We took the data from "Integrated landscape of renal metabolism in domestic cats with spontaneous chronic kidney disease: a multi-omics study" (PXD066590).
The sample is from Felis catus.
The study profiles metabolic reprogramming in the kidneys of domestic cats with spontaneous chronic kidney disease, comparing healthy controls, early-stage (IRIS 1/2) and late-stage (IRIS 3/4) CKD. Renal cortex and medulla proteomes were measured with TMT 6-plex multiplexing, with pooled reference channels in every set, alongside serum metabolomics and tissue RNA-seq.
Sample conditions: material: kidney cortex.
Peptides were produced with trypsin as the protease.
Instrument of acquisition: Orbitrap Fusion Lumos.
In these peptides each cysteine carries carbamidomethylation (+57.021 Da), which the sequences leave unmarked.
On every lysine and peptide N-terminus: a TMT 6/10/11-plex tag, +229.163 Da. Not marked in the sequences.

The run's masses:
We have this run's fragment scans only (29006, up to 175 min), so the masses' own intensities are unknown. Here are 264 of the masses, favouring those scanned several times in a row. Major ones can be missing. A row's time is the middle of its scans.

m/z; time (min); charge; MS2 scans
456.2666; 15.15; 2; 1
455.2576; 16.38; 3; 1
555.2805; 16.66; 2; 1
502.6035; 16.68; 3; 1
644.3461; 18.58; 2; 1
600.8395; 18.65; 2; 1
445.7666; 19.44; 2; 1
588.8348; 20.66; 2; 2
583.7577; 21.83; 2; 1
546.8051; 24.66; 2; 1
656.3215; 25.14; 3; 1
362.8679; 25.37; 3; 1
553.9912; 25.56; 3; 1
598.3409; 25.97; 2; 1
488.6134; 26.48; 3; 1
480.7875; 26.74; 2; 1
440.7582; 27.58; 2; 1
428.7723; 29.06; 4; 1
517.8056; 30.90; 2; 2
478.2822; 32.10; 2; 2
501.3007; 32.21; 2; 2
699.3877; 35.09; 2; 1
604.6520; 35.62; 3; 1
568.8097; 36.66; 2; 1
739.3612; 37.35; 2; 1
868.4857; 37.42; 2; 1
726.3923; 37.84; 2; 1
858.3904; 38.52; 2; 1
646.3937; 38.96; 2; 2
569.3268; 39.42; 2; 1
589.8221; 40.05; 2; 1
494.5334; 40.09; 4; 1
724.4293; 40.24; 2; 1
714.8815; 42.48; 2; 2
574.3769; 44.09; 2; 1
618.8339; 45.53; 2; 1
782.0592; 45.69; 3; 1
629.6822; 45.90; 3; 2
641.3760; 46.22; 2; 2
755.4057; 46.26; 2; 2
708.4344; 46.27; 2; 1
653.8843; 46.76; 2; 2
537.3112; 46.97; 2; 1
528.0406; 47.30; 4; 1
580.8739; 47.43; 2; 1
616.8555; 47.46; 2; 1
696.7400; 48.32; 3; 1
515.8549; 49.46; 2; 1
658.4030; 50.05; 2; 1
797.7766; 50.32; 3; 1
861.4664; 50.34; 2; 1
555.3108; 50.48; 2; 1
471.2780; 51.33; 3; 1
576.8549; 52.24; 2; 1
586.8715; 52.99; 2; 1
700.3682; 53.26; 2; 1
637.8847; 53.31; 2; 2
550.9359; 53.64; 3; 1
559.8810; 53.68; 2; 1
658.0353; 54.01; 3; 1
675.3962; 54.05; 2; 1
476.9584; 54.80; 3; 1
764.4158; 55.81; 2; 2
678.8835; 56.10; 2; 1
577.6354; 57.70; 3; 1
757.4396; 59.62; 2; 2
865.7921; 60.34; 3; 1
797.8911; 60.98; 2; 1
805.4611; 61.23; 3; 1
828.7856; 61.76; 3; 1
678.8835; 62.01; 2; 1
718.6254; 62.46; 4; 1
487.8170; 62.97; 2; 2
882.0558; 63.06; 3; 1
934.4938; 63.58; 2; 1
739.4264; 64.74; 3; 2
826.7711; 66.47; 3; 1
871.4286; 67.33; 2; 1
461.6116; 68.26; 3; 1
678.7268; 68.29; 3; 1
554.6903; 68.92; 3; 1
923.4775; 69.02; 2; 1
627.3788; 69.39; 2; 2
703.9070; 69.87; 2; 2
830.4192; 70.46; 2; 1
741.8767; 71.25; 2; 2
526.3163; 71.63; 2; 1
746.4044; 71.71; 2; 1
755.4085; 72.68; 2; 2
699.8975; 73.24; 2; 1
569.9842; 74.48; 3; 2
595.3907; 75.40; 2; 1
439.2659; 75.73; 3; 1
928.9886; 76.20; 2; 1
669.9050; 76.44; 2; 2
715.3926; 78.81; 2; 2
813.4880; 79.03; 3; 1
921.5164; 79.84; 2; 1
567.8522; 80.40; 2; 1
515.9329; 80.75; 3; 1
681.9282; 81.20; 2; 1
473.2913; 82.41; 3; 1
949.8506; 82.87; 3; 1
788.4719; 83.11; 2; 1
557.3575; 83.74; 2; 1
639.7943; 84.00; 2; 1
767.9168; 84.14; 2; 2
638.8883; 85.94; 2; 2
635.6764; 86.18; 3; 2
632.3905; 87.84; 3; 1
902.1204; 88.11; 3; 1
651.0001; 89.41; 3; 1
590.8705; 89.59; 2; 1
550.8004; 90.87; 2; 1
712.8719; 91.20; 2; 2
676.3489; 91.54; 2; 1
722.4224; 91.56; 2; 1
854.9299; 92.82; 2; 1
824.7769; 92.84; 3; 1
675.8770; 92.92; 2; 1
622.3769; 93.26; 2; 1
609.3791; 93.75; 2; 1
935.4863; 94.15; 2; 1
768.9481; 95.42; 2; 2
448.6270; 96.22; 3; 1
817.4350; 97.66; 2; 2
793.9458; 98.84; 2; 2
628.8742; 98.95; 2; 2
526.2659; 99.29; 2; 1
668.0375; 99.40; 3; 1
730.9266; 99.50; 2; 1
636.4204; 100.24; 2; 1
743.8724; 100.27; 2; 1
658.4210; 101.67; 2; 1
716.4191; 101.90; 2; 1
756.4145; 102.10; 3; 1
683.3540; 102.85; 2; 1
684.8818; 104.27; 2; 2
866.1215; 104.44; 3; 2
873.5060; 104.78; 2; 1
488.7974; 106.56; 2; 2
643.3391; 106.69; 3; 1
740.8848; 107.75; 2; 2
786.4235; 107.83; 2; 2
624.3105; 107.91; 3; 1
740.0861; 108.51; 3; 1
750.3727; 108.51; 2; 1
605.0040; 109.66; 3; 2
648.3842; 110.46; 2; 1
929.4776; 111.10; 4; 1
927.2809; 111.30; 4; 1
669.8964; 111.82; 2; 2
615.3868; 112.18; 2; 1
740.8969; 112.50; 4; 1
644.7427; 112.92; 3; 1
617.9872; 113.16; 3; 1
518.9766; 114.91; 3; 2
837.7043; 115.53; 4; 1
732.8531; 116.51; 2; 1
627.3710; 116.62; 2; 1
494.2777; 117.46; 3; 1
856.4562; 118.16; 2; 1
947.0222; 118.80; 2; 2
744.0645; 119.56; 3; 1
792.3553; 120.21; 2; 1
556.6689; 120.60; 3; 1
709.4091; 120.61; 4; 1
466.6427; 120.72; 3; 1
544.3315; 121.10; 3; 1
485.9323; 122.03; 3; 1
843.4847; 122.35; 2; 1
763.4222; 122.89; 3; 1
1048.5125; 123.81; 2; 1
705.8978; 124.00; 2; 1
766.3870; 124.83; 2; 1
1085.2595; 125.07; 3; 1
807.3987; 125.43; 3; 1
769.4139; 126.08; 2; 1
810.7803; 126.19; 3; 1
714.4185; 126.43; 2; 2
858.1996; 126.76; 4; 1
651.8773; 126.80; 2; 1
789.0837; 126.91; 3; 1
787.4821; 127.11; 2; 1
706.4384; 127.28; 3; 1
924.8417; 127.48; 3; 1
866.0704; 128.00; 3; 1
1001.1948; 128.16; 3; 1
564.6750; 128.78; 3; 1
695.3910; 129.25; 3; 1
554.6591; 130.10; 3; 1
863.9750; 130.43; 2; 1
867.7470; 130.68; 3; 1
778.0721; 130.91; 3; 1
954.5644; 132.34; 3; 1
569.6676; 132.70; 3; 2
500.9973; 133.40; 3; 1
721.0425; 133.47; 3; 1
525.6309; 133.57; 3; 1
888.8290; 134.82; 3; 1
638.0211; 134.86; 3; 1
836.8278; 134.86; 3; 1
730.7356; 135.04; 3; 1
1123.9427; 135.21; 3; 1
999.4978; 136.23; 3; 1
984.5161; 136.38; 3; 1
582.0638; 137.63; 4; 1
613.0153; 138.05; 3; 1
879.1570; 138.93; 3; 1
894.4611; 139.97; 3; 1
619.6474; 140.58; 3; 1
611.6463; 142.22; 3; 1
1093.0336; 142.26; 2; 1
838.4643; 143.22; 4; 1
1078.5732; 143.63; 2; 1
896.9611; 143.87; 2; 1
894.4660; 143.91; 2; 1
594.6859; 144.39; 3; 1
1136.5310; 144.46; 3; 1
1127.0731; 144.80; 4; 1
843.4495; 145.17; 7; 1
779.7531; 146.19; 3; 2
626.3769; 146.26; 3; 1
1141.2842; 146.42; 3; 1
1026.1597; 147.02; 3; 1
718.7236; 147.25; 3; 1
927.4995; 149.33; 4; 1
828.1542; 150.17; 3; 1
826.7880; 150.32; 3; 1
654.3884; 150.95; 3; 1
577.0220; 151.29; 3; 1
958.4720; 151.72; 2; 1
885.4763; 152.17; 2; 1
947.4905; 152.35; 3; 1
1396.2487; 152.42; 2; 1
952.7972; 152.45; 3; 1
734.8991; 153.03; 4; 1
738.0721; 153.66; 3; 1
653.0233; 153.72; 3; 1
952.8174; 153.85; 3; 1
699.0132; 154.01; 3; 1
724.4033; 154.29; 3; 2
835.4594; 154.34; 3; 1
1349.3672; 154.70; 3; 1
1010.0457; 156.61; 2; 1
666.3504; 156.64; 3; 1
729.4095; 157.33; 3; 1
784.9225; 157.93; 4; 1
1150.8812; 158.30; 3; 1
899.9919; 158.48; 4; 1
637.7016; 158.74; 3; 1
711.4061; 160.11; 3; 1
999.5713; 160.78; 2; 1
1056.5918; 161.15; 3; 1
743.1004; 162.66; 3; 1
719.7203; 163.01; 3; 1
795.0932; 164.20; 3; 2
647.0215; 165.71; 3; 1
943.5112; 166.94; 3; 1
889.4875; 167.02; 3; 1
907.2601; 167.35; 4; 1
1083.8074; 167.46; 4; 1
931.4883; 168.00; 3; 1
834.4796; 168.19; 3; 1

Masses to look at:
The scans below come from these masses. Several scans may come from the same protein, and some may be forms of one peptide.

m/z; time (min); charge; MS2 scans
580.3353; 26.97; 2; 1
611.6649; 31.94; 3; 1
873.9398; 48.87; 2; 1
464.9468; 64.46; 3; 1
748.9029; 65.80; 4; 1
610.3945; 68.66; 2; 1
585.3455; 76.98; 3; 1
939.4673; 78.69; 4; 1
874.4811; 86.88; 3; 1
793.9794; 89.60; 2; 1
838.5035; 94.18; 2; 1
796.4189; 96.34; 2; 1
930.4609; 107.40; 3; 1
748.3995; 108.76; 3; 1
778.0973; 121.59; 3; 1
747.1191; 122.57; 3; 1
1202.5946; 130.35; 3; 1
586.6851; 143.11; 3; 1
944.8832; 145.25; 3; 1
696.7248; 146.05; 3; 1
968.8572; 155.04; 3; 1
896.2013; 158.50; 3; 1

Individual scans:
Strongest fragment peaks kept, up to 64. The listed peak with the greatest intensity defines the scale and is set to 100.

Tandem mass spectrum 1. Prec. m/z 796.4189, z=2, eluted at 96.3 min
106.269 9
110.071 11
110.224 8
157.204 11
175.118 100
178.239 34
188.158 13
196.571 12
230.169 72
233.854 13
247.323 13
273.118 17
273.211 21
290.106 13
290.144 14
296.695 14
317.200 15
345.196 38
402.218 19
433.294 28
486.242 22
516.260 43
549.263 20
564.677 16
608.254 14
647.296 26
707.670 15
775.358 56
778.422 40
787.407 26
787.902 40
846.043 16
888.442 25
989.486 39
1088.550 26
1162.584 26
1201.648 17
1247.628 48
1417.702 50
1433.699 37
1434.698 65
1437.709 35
Shortlist:
  DGNMQLTVLTDR | near certain, 99%
Annotated peaks: 175.12 y1; 230.17 tag ion; 273.12 y2-NH3; 290.14 y2; 317.20 a1; 345.20 b1; 402.22 b2; 516.26 b3; 647.30 b4; 775.36 b5; 787.41 p-H2O(2+); 787.90 p-NH3(2+); 888.44 b6; 989.49 b7; 1088.55 b8; 1201.65 b9; 1247.63 y11; 1417.70 b11

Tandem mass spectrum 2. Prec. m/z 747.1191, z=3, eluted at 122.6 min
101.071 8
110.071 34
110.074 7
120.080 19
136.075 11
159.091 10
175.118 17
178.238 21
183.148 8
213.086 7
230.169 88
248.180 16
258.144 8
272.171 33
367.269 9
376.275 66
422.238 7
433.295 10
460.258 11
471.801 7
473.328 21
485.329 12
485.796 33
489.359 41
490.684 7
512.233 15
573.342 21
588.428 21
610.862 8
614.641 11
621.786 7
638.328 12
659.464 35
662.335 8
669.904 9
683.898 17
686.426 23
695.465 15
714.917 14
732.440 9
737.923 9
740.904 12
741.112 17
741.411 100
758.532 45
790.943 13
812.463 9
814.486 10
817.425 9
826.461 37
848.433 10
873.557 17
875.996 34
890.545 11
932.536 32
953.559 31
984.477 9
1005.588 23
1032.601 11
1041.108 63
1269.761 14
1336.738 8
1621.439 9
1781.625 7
Shortlist:
  TELLQRPGIEDVAVLK | near certain, 99%
Annotated peaks: 101.07 immonium Q; 230.17 tag ion; 376.28 y1; 460.26 b2; 485.80 b6(2+); 489.36 y2; 512.23 int. PGIED; 573.34 b3; 588.43 y3; 610.86 b9-NH3(2+); 659.46 y4; 683.90 b10(2+); 686.43 b4; 741.11 p-H2O(3+); 741.41 b11(2+); 758.53 y5; 790.94 b12(2+); 814.49 b5; 826.46 b13(2+); 873.56 y6; 876.00 b14(2+); 890.55 y14(2+); 932.54 b15(2+); 953.56 b6-NH3; 1269.76 y10

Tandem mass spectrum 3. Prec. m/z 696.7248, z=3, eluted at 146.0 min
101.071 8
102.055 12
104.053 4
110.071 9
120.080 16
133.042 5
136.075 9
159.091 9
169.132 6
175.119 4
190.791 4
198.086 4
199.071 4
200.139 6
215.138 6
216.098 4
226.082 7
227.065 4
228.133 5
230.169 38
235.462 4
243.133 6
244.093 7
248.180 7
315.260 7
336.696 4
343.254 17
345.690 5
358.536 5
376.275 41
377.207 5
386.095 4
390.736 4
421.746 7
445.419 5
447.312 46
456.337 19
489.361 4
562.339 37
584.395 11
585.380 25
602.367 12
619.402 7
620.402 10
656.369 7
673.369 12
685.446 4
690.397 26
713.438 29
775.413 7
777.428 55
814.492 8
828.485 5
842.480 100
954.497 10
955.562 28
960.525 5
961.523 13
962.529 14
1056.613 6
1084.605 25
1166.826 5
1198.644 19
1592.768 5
Shortlist:
  ILEQEIENLSQDAK | near certain, 99%
Annotated peaks: 101.07 immonium Q; 102.06 immonium E; 198.09 int. SQ-H2O; 200.14 int. NL-CO; 215.14 int. LE-CO; 216.10 int. SQ; 226.08 int. EN-H2O; 228.13 int. NL; 230.17 tag ion; 243.13 int. LE; 244.09 int. EN; 315.26 a1; 336.70 y4-H2O(2+); 343.25 b1; 376.28 y1; 447.31 y2; 456.34 b2; 562.34 y3; 585.38 b3; 673.37 y4-NH3; 685.45 a4; 690.40 y4; 713.44 b4; 777.43 y5; 842.48 b5; 955.56 b6; 1056.61 a7; 1084.61 b7; 1198.64 b8

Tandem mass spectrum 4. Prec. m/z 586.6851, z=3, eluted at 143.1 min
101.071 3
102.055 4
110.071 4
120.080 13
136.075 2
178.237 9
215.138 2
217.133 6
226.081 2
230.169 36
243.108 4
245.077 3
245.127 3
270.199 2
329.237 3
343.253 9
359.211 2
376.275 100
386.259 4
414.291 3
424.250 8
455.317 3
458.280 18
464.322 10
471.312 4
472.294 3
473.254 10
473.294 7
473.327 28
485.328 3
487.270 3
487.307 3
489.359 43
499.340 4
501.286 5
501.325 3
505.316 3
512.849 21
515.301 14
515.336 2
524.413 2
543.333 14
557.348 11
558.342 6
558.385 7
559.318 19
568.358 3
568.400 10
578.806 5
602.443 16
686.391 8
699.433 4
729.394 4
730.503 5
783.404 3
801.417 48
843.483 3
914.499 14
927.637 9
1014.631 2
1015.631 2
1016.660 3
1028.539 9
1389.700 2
Shortlist:
  EVVEDINQLLK | near certain, 99%
Annotated peaks: 101.07 immonium Q; 102.06 immonium E; 230.17 tag ion; 243.11 int. NQ; 245.08 int. ED; 359.21 b1; 376.28 y1; 458.28 b2; 489.36 y2; 557.35 b3; 602.44 y3; 686.39 b4; 730.50 y4; 783.40 b5-H2O; 801.42 b5; 914.50 b6; 1028.54 b7

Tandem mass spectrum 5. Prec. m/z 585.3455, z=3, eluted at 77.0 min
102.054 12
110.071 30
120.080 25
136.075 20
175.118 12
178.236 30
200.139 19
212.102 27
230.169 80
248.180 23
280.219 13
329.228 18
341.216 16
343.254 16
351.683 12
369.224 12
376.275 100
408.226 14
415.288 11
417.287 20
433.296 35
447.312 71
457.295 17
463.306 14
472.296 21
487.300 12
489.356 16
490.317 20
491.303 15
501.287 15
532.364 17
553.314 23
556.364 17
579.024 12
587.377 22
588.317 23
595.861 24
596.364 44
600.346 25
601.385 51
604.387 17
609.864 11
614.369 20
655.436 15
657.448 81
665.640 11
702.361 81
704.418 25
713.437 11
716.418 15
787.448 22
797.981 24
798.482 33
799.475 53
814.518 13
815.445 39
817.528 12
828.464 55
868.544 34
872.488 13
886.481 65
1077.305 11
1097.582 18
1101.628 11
Shortlist:
  TQENIAPNPLAK | near certain, 99%
Annotated peaks: 102.05 immonium E; 230.17 tag ion; 329.23 y4(2+); 376.28 y1; 447.31 y2; 588.32 b3; 657.45 y4; 702.36 b4; 787.45 a5; 815.45 b5; 868.54 y6; 886.48 b6; 1097.58 b8
Looks chimeric with: EAAIVDPVQPQK/3 at m/z 585.01, with 501.29 b3; 601.39 y3; 614.37 b4; 713.44 b5; 828.46 b6

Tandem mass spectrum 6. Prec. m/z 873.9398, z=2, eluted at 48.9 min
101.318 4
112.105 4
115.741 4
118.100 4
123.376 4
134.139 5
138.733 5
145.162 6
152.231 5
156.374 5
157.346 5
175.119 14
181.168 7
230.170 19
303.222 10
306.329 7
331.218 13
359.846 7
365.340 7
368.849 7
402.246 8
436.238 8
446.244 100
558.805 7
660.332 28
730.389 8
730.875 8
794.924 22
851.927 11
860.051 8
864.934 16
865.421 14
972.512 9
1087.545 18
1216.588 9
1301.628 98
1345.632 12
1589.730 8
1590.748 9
Shortlist:
  TDPNTLTDEEINR | near certain, 99%
Annotated peaks: 175.12 y1; 230.17 tag ion; 303.22 a1; 331.22 b1; 402.25 y3; 446.24 b2; 660.33 y5; 864.93 p-H2O(2+); 865.42 p-NH3(2+); 972.51 b7; 1087.55 b8; 1216.59 b9; 1301.63 y11; 1345.63 b10

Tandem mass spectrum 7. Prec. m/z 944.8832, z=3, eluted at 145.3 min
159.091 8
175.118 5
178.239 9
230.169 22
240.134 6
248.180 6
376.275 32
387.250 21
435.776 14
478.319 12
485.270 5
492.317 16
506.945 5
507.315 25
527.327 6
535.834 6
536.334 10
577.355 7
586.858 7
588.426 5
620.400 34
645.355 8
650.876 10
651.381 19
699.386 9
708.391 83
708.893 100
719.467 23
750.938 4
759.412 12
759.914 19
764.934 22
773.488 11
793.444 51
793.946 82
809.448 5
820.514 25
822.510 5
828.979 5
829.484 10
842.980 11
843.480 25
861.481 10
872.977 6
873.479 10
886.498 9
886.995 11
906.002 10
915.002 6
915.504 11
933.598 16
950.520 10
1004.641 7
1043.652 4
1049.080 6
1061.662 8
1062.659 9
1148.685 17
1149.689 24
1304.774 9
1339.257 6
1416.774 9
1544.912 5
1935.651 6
Shortlist:
  KGEPISTEDLGVSGALTVLMK | near certain, 99%
Annotated peaks: 230.17 tag ion; 376.28 y1; 387.25 b3(2+); 435.78 b4(2+); 492.32 b5(2+); 507.32 y2; 527.33 b6-NH3(2+); 535.83 b6(2+); 577.36 b7-H2O(2+); 620.40 y3; 650.88 b8(2+); 699.39 b9-H2O(2+); 708.39 b9(2+); 708.89 b9(2+) iso1; 719.47 y4; 764.93 b10(2+); 773.49 b3; 793.44 b11(2+); 793.95 b11(2+) iso1; 820.51 y5; 842.98 b12(2+); 873.48 y15-NH3(2+); 886.50 b13(2+); 887.00 b13(2+) iso1; 906.00 b14-H2O(2+); 915.00 b14(2+); 915.50 b14(2+) iso1; 933.60 y6; 950.52 b15(2+); 1004.64 y7; 1043.65 y8-H2O; 1049.08 b17-NH3(2+); 1061.66 y8; 1062.66 y8 iso1; 1148.69 y9; 1149.69 y9 iso1; 1304.77 y11

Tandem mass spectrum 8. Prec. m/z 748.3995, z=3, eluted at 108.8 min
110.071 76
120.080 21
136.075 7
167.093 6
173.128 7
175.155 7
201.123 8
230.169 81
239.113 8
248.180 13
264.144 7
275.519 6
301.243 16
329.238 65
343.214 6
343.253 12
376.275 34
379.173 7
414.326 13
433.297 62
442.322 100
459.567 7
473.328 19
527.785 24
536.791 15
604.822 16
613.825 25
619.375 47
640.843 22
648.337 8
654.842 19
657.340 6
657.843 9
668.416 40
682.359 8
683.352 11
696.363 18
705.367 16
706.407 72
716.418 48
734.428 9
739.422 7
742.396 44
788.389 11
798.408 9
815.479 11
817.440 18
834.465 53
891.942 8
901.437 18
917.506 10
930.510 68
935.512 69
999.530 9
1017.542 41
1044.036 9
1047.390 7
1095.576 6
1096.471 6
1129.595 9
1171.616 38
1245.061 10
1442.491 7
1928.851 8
Shortlist:
  VIPEFDSPGHTQSWGK | near certain, 99%
Annotated peaks: 110.07 immonium H; 120.08 immonium F; 230.17 tag ion; 239.11 int. HT; 301.24 a1; 329.24 b1; 376.28 y1; 379.17 int. SPGH; 414.33 a2; 433.30 y2; 442.32 b2; 527.79 y7-H2O(2+); 536.79 y7(2+); 604.82 y9-H2O(2+); 613.83 y9(2+); 619.38 y3; 648.34 y10-H2O(2+); 654.84 b10(2+); 657.34 y10(2+); 657.84 y10(2+) iso1; 668.42 b4; 696.36 b11-H2O(2+); 705.37 b11(2+); 706.41 y4; 742.40 p-H2O(3+); 788.39 y12(2+); 815.48 b5; 817.44 y5-NH3; 834.47 y5; 901.44 y14(2+); 917.51 y6-H2O; 930.51 b6; 935.51 y6; 999.53 b7-H2O; 1017.54 b7; 1129.60 y8; 1171.62 b9

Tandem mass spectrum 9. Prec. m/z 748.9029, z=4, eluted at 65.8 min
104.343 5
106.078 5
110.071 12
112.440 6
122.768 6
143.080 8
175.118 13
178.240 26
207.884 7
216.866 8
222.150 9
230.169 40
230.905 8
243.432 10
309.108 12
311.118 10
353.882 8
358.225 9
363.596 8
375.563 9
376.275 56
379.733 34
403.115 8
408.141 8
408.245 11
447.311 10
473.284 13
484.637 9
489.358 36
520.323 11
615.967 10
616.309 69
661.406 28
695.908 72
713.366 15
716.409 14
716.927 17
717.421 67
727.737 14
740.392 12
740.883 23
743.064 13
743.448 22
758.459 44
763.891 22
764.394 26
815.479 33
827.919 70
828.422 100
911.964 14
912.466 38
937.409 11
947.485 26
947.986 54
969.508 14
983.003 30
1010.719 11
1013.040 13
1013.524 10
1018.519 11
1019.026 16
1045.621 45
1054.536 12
Shortlist:
  QEEPPPGPPRPDQPAAAAAAGPGDLK | near certain, 99%
Annotated peaks: 230.17 tag ion; 358.23 b1; 376.28 y1; 379.73 y5(2+); 408.25 y6(2+); 489.36 y2; 616.31 b3; 661.41 y4; 713.37 b4; 758.46 y5; 763.89 b12(2+); 764.39 b12(2+) iso1; 815.48 y6; 827.92 b13(2+); 828.42 b13(2+) iso1; 911.96 b15(2+); 947.49 b16(2+); 947.99 b16(2+) iso1; 983.00 b17(2+); 1018.52 b18(2+); 1019.03 b18(2+) iso1

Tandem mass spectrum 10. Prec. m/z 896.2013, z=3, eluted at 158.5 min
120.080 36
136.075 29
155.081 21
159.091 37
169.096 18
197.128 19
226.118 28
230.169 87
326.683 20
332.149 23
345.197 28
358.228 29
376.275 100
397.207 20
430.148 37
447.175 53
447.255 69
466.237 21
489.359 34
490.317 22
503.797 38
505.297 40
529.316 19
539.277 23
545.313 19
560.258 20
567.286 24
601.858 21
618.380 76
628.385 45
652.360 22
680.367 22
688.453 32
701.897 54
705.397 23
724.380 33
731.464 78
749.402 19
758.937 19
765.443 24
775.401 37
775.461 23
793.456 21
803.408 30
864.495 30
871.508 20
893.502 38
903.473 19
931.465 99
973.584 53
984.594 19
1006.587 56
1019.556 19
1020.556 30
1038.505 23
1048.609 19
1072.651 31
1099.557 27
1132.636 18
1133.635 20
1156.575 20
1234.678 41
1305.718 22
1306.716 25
Shortlist:
  N[Deamidated]GHIIQLPVAEIVVGDIAQIK | near certain, 99%
Annotated peaks: 230.17 tag ion; 326.68 b4(2+); 345.20 b1; 376.28 y1; 397.21 int. PVAE; 447.26 b6(2+); 489.36 y2; 503.80 b7(2+); 539.28 b3; 601.86 b9(2+); 652.36 b4; 688.45 y4; 701.90 b11(2+); 765.44 b5; 893.50 b6; 973.58 y7; 1006.59 b7; 1072.65 y8

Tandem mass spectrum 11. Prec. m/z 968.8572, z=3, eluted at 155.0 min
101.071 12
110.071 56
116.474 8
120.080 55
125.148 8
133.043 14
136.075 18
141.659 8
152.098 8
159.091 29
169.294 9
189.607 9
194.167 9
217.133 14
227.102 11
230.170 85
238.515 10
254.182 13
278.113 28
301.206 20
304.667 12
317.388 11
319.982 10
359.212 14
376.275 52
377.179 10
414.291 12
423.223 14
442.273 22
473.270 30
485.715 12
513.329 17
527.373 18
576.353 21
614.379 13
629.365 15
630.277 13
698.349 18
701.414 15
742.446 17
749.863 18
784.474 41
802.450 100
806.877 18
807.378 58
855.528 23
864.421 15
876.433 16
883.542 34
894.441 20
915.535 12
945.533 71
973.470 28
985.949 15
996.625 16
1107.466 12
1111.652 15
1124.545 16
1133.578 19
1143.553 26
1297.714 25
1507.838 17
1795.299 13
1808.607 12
Shortlist: unassigned

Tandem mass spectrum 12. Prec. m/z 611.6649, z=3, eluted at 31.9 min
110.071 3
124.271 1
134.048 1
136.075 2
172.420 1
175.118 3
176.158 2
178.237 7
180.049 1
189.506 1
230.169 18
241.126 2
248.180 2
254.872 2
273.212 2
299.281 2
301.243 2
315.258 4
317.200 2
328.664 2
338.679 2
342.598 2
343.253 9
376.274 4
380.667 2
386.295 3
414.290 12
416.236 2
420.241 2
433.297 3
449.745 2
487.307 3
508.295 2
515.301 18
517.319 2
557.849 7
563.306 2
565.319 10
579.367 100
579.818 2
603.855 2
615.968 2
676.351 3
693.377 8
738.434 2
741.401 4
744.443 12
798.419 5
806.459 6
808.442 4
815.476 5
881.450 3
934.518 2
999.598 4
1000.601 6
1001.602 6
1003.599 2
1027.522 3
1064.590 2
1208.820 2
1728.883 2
Shortlist:
  EGVPEGTQLQGPVHR | near certain, 99%
Annotated peaks: 110.07 immonium H; 175.12 y1; 230.17 tag ion; 338.68 y6-NH3(2+); 416.24 b2; 487.31 a3; 508.30 y4; 515.30 b3; 565.32 y5; 676.35 y6-NH3; 693.38 y6; 741.40 b5; 798.42 b6; 806.46 y7; 881.45 b7-H2O; 934.52 y8; 1027.52 b8

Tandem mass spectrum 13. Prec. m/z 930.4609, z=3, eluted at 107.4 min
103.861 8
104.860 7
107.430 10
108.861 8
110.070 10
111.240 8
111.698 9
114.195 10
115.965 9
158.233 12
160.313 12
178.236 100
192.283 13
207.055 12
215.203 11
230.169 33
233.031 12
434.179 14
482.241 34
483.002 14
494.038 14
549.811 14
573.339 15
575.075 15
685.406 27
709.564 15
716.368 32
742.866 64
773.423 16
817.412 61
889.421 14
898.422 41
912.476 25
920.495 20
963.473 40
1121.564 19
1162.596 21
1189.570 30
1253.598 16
Shortlist:
  TLEAEFNSPSPPTPEPGEGSCK | very likely, 90%
Annotated peaks: 230.17 tag ion; 482.24 y7(2+); 573.34 b3; 742.87 y12(2+); 773.42 b5; 920.50 b6; 963.47 y7; 1121.56 b8; 1189.57 y9

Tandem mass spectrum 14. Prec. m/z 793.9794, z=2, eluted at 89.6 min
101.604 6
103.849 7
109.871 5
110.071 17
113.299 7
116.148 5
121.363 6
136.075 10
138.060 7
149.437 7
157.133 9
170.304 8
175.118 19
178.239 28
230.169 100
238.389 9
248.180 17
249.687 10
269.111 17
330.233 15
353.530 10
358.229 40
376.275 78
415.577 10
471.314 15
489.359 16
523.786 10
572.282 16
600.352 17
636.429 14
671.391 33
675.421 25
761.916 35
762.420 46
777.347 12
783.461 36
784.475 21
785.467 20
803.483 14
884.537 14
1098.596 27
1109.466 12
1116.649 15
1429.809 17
Shortlist:
  QIEALQGEIK | near certain, 99%
Annotated peaks: 230.17 tag ion; 330.23 a1; 358.23 b1; 376.28 y1; 471.31 b2; 489.36 y2; 600.35 b3; 671.39 b4; 675.42 y4; 784.48 b5; 785.47 p-NH3(2+); 803.48 y5; 1098.60 b8; 1116.65 y8

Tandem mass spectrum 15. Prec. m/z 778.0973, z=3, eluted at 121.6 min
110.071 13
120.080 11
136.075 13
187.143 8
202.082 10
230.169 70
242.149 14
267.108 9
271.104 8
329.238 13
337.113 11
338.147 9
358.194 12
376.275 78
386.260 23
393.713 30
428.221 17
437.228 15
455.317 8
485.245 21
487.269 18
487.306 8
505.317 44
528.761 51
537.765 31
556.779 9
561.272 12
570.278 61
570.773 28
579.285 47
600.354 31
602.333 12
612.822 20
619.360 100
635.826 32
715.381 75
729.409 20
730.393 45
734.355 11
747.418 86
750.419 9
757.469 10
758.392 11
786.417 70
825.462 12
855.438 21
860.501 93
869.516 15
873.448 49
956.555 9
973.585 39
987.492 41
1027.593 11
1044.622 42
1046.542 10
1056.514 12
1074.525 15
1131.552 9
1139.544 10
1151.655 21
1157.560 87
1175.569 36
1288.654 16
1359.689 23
Shortlist:
  EQLDASNSTIAILQNEK | near certain, 99%
Annotated peaks: 202.08 int. SN; 230.17 tag ion; 242.15 int. QL; 376.28 y1; 487.27 b2; 487.31 y2-H2O; 505.32 y2; 600.35 b3; 602.33 y3-NH3; 619.36 y3; 715.38 b4; 729.41 y4-H2O; 730.39 y4-NH3; 747.42 y4; 786.42 b5; 855.44 b6-H2O; 860.50 y5; 873.45 b6; 956.56 y6-NH3; 973.59 y6; 987.49 b7; 1027.59 y7-NH3; 1044.62 y7; 1056.51 b8-H2O; 1074.53 b8; 1157.56 b9-H2O; 1175.57 b9; 1288.65 b10; 1359.69 b11

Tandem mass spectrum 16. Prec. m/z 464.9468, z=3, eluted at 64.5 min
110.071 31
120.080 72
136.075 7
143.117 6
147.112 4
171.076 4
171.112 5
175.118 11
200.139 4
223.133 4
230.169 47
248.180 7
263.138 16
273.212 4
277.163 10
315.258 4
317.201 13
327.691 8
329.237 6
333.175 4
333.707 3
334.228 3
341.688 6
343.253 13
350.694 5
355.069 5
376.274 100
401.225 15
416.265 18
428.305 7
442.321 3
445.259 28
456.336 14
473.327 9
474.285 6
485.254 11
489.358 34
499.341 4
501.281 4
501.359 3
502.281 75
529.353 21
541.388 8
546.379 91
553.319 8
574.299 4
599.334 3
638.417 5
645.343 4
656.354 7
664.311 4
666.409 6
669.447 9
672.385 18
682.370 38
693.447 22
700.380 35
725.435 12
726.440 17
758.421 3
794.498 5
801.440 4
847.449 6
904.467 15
Shortlist:
  SQGPTFGIK | near certain, 99%
Annotated peaks: 120.08 immonium F; 143.12 int. GI-CO; 171.11 int. GI; 230.17 tag ion; 317.20 b1; 376.27 y1; 445.26 b2; 474.29 a3; 485.25 b3-NH3; 489.36 y2; 502.28 b3; 529.35 y3-NH3; 546.38 y3; 599.33 b4; 672.39 a5; 682.37 b5-H2O; 693.45 y4; 700.38 b5; 794.50 y5; 847.45 b6; 904.47 b7

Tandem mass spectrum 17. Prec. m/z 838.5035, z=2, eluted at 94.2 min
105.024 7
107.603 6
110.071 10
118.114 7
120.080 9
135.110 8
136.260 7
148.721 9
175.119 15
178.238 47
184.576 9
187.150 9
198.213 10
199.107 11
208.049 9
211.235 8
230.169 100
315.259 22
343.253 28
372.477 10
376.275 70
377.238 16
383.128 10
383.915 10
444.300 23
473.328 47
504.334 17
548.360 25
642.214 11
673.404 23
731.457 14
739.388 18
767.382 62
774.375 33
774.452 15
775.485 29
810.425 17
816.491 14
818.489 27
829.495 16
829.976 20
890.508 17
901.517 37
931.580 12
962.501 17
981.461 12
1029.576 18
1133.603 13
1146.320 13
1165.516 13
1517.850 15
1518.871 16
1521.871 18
Shortlist:
  ITTQLDQVTAK | near certain, 99%
Annotated peaks: 230.17 tag ion; 315.26 a1; 343.25 b1; 376.28 y1; 444.30 b2; 548.36 y3; 673.40 b4; 775.49 y5; 829.50 p-H2O(2+); 890.51 y6; 901.52 b6; 1029.58 b7

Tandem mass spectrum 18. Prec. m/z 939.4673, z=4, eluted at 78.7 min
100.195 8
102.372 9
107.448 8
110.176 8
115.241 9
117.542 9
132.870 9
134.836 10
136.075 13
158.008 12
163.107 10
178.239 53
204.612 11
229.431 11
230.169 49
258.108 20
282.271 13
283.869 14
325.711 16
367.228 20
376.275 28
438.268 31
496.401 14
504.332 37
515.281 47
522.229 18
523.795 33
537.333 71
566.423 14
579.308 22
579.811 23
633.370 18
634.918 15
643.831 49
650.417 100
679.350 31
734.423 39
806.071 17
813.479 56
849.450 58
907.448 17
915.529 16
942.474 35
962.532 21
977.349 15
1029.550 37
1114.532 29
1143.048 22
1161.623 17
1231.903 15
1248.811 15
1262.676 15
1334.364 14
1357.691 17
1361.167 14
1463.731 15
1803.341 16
Shortlist:
  HAVIYTDQEALGN[Deamidated]ETPDAHEATAQIDTEQK | likely, 80%
  something unlisted | long shot, 20%
Annotated peaks: 136.08 immonium Y; 230.17 tag ion; 258.11 int. QE; 325.71 b4(2+); 367.23 b1; 376.28 y1; 438.27 b2; 504.33 y2; 515.28 b7(2+); 537.33 b3; 579.31 b8(2+); 579.81 b8(2+) iso1; 633.37 y3; 643.83 b9(2+); 650.42 b4; 679.35 b10(2+); 734.42 y4; 813.48 b5; 849.45 y5; 962.53 y6; 1029.55 b7; 1114.53 y18(2+); 1161.62 y8; 1262.68 y9; 1357.69 b10

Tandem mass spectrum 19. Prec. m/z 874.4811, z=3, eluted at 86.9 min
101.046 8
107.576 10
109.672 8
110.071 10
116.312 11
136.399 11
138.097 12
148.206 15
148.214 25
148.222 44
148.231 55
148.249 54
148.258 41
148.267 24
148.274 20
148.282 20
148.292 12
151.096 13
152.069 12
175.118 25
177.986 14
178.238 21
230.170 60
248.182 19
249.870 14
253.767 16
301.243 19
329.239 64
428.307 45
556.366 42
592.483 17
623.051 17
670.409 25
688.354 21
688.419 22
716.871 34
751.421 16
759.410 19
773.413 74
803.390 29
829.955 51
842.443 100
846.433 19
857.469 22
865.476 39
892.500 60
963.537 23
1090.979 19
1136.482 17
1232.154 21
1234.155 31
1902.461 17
Shortlist:
  DSGEKEPSSGLLAPQGPLGAPR | very likely, 90%
Annotated peaks: 175.12 y1; 230.17 tag ion; 688.35 b9(2+); 716.87 b10(2+); 773.41 b11(2+); 829.96 b12(2+); 865.48 b13(2+); 892.50 y9; 963.54 y10

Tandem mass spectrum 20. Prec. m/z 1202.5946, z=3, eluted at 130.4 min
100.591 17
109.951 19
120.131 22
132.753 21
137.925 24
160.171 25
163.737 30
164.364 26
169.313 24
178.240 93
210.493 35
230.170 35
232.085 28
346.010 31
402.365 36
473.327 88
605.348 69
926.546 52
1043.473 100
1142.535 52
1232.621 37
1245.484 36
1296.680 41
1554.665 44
Shortlist:
  LFDYCDVPQCASASFDCGKPQVEPK | toss-up, 60%
  something unlisted | toss-up, 40%
Annotated peaks: 230.17 tag ion; 473.33 y2; 605.35 b3; 926.55 y6; 1043.47 b6; 1142.54 b7; 1232.62 y18(2+)

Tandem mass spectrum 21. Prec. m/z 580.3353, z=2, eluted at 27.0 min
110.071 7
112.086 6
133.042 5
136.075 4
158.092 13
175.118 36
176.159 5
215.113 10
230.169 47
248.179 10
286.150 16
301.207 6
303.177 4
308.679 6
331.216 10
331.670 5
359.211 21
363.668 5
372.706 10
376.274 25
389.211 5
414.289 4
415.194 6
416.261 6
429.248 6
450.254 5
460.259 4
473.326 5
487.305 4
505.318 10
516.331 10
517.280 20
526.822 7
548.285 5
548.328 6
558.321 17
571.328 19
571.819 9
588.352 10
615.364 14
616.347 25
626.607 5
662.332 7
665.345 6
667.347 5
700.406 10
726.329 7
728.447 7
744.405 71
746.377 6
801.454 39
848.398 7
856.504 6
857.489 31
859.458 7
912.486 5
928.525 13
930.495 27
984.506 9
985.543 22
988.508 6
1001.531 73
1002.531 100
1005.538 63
Shortlist:
  ETGVQIAGR | near certain, 99%
Annotated peaks: 112.09 immonium R-NH3; 158.09 y1-NH3; 175.12 y1; 215.11 y2-NH3; 230.17 tag ion; 286.15 y3-NH3; 303.18 y3; 331.22 a1; 359.21 b1; 416.26 y4; 460.26 b2; 517.28 b3; 571.33 p-H2O(2+); 571.82 p-NH3(2+); 588.35 a4; 616.35 b4; 700.41 y7; 744.41 b5; 801.45 y8; 857.49 b6; 928.53 b7; 985.54 b8

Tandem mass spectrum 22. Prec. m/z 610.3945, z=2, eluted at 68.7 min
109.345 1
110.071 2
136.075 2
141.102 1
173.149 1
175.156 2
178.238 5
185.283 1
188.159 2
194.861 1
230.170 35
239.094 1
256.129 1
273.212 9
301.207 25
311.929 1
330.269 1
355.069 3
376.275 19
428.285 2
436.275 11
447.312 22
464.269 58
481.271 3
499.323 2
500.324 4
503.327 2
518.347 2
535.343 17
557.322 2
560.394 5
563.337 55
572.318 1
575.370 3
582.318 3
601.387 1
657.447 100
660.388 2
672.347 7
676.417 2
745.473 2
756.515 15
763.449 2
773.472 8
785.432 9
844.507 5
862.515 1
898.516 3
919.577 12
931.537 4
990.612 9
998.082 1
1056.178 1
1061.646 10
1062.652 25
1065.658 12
Shortlist:
  AYVPIAK | near certain, 99%
Annotated peaks: 136.08 immonium Y; 230.17 tag ion; 273.21 a1; 301.21 b1; 376.28 y1; 436.28 a2; 447.31 y2; 464.27 b2; 535.34 a3; 560.39 y3; 563.34 b3; 601.39 p-H2O(2+); 657.45 y4; 660.39 b4; 745.47 a5; 756.52 y5; 773.47 b5; 844.51 b6; 919.58 y6

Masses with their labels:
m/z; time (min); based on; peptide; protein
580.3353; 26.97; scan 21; ETGVQIAGR; MTHFD1
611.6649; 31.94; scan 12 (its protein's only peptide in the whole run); EGVPEGTQLQGPVHR; YBX3 (rests on one peptide)
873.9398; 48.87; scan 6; TDPNTLTDEEINR; MTHFD1
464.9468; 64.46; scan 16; SQGPTFGIK; MTHFD1
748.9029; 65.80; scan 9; QEEPPPGPPRPDQPAAAAAAGPGDLK; TRIR
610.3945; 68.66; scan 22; AYVPIAK; GPNMB
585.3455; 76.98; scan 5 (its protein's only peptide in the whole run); TQENIAPNPLAK; OSCP1 (rests on one peptide)
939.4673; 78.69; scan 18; HAVIYTDQEALGN[Deamidated]ETPDAHEATAQIDTEQK (uncertain); SLK, if the peptide is right
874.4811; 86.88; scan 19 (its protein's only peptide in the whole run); DSGEKEPSSGLLAPQGPLGAPR; PPP6R1 (rests on one peptide)
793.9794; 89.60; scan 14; QIEALQGEIK; EEA1
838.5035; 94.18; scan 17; ITTQLDQVTAK; EEA1
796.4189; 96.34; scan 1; DGNMQLTVLTDR; MAN2B1
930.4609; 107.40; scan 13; TLEAEFNSPSPPTPEPGEGSCK; SHTN1
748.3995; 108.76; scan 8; VIPEFDSPGHTQSWGK; HEXB
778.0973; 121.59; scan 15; EQLDASNSTIAILQNEK; USO1
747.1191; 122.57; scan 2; TELLQRPGIEDVAVLK; EEA1
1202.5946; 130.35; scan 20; LFDYCDVPQCASASFDCGKPQVEPK (uncertain); PLG, if the peptide is right
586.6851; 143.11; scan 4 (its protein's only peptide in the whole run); EVVEDINQLLK; BAG5 (rests on one peptide)
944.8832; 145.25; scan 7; KGEPISTEDLGVSGALTVLMK; MTHFD1
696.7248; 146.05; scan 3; ILEQEIENLSQDAK; EEA1
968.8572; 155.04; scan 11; no label; -
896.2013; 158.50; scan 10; N[Deamidated]GHIIQLPVAEIVVGDIAQIK; a variant or close relative of ATP2B3

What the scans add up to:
- Scans 2, 3, 14 and 17: 4 peptides of Early endosome antigen 1 (EEA1, A0ABI7XHW7). These scans cover residues 211-226, 693-703, 818-831 and 981-990 of its 1418 residues.
- Scans 6, 7, 16 and 21: 4 peptides of C-1-tetrahydrofolate synthase, cytoplasmic (MTHFD1, A0ABI8A560). These scans cover residues 158-166, 413-421, 505-517 and 596-616 of its 935 residues.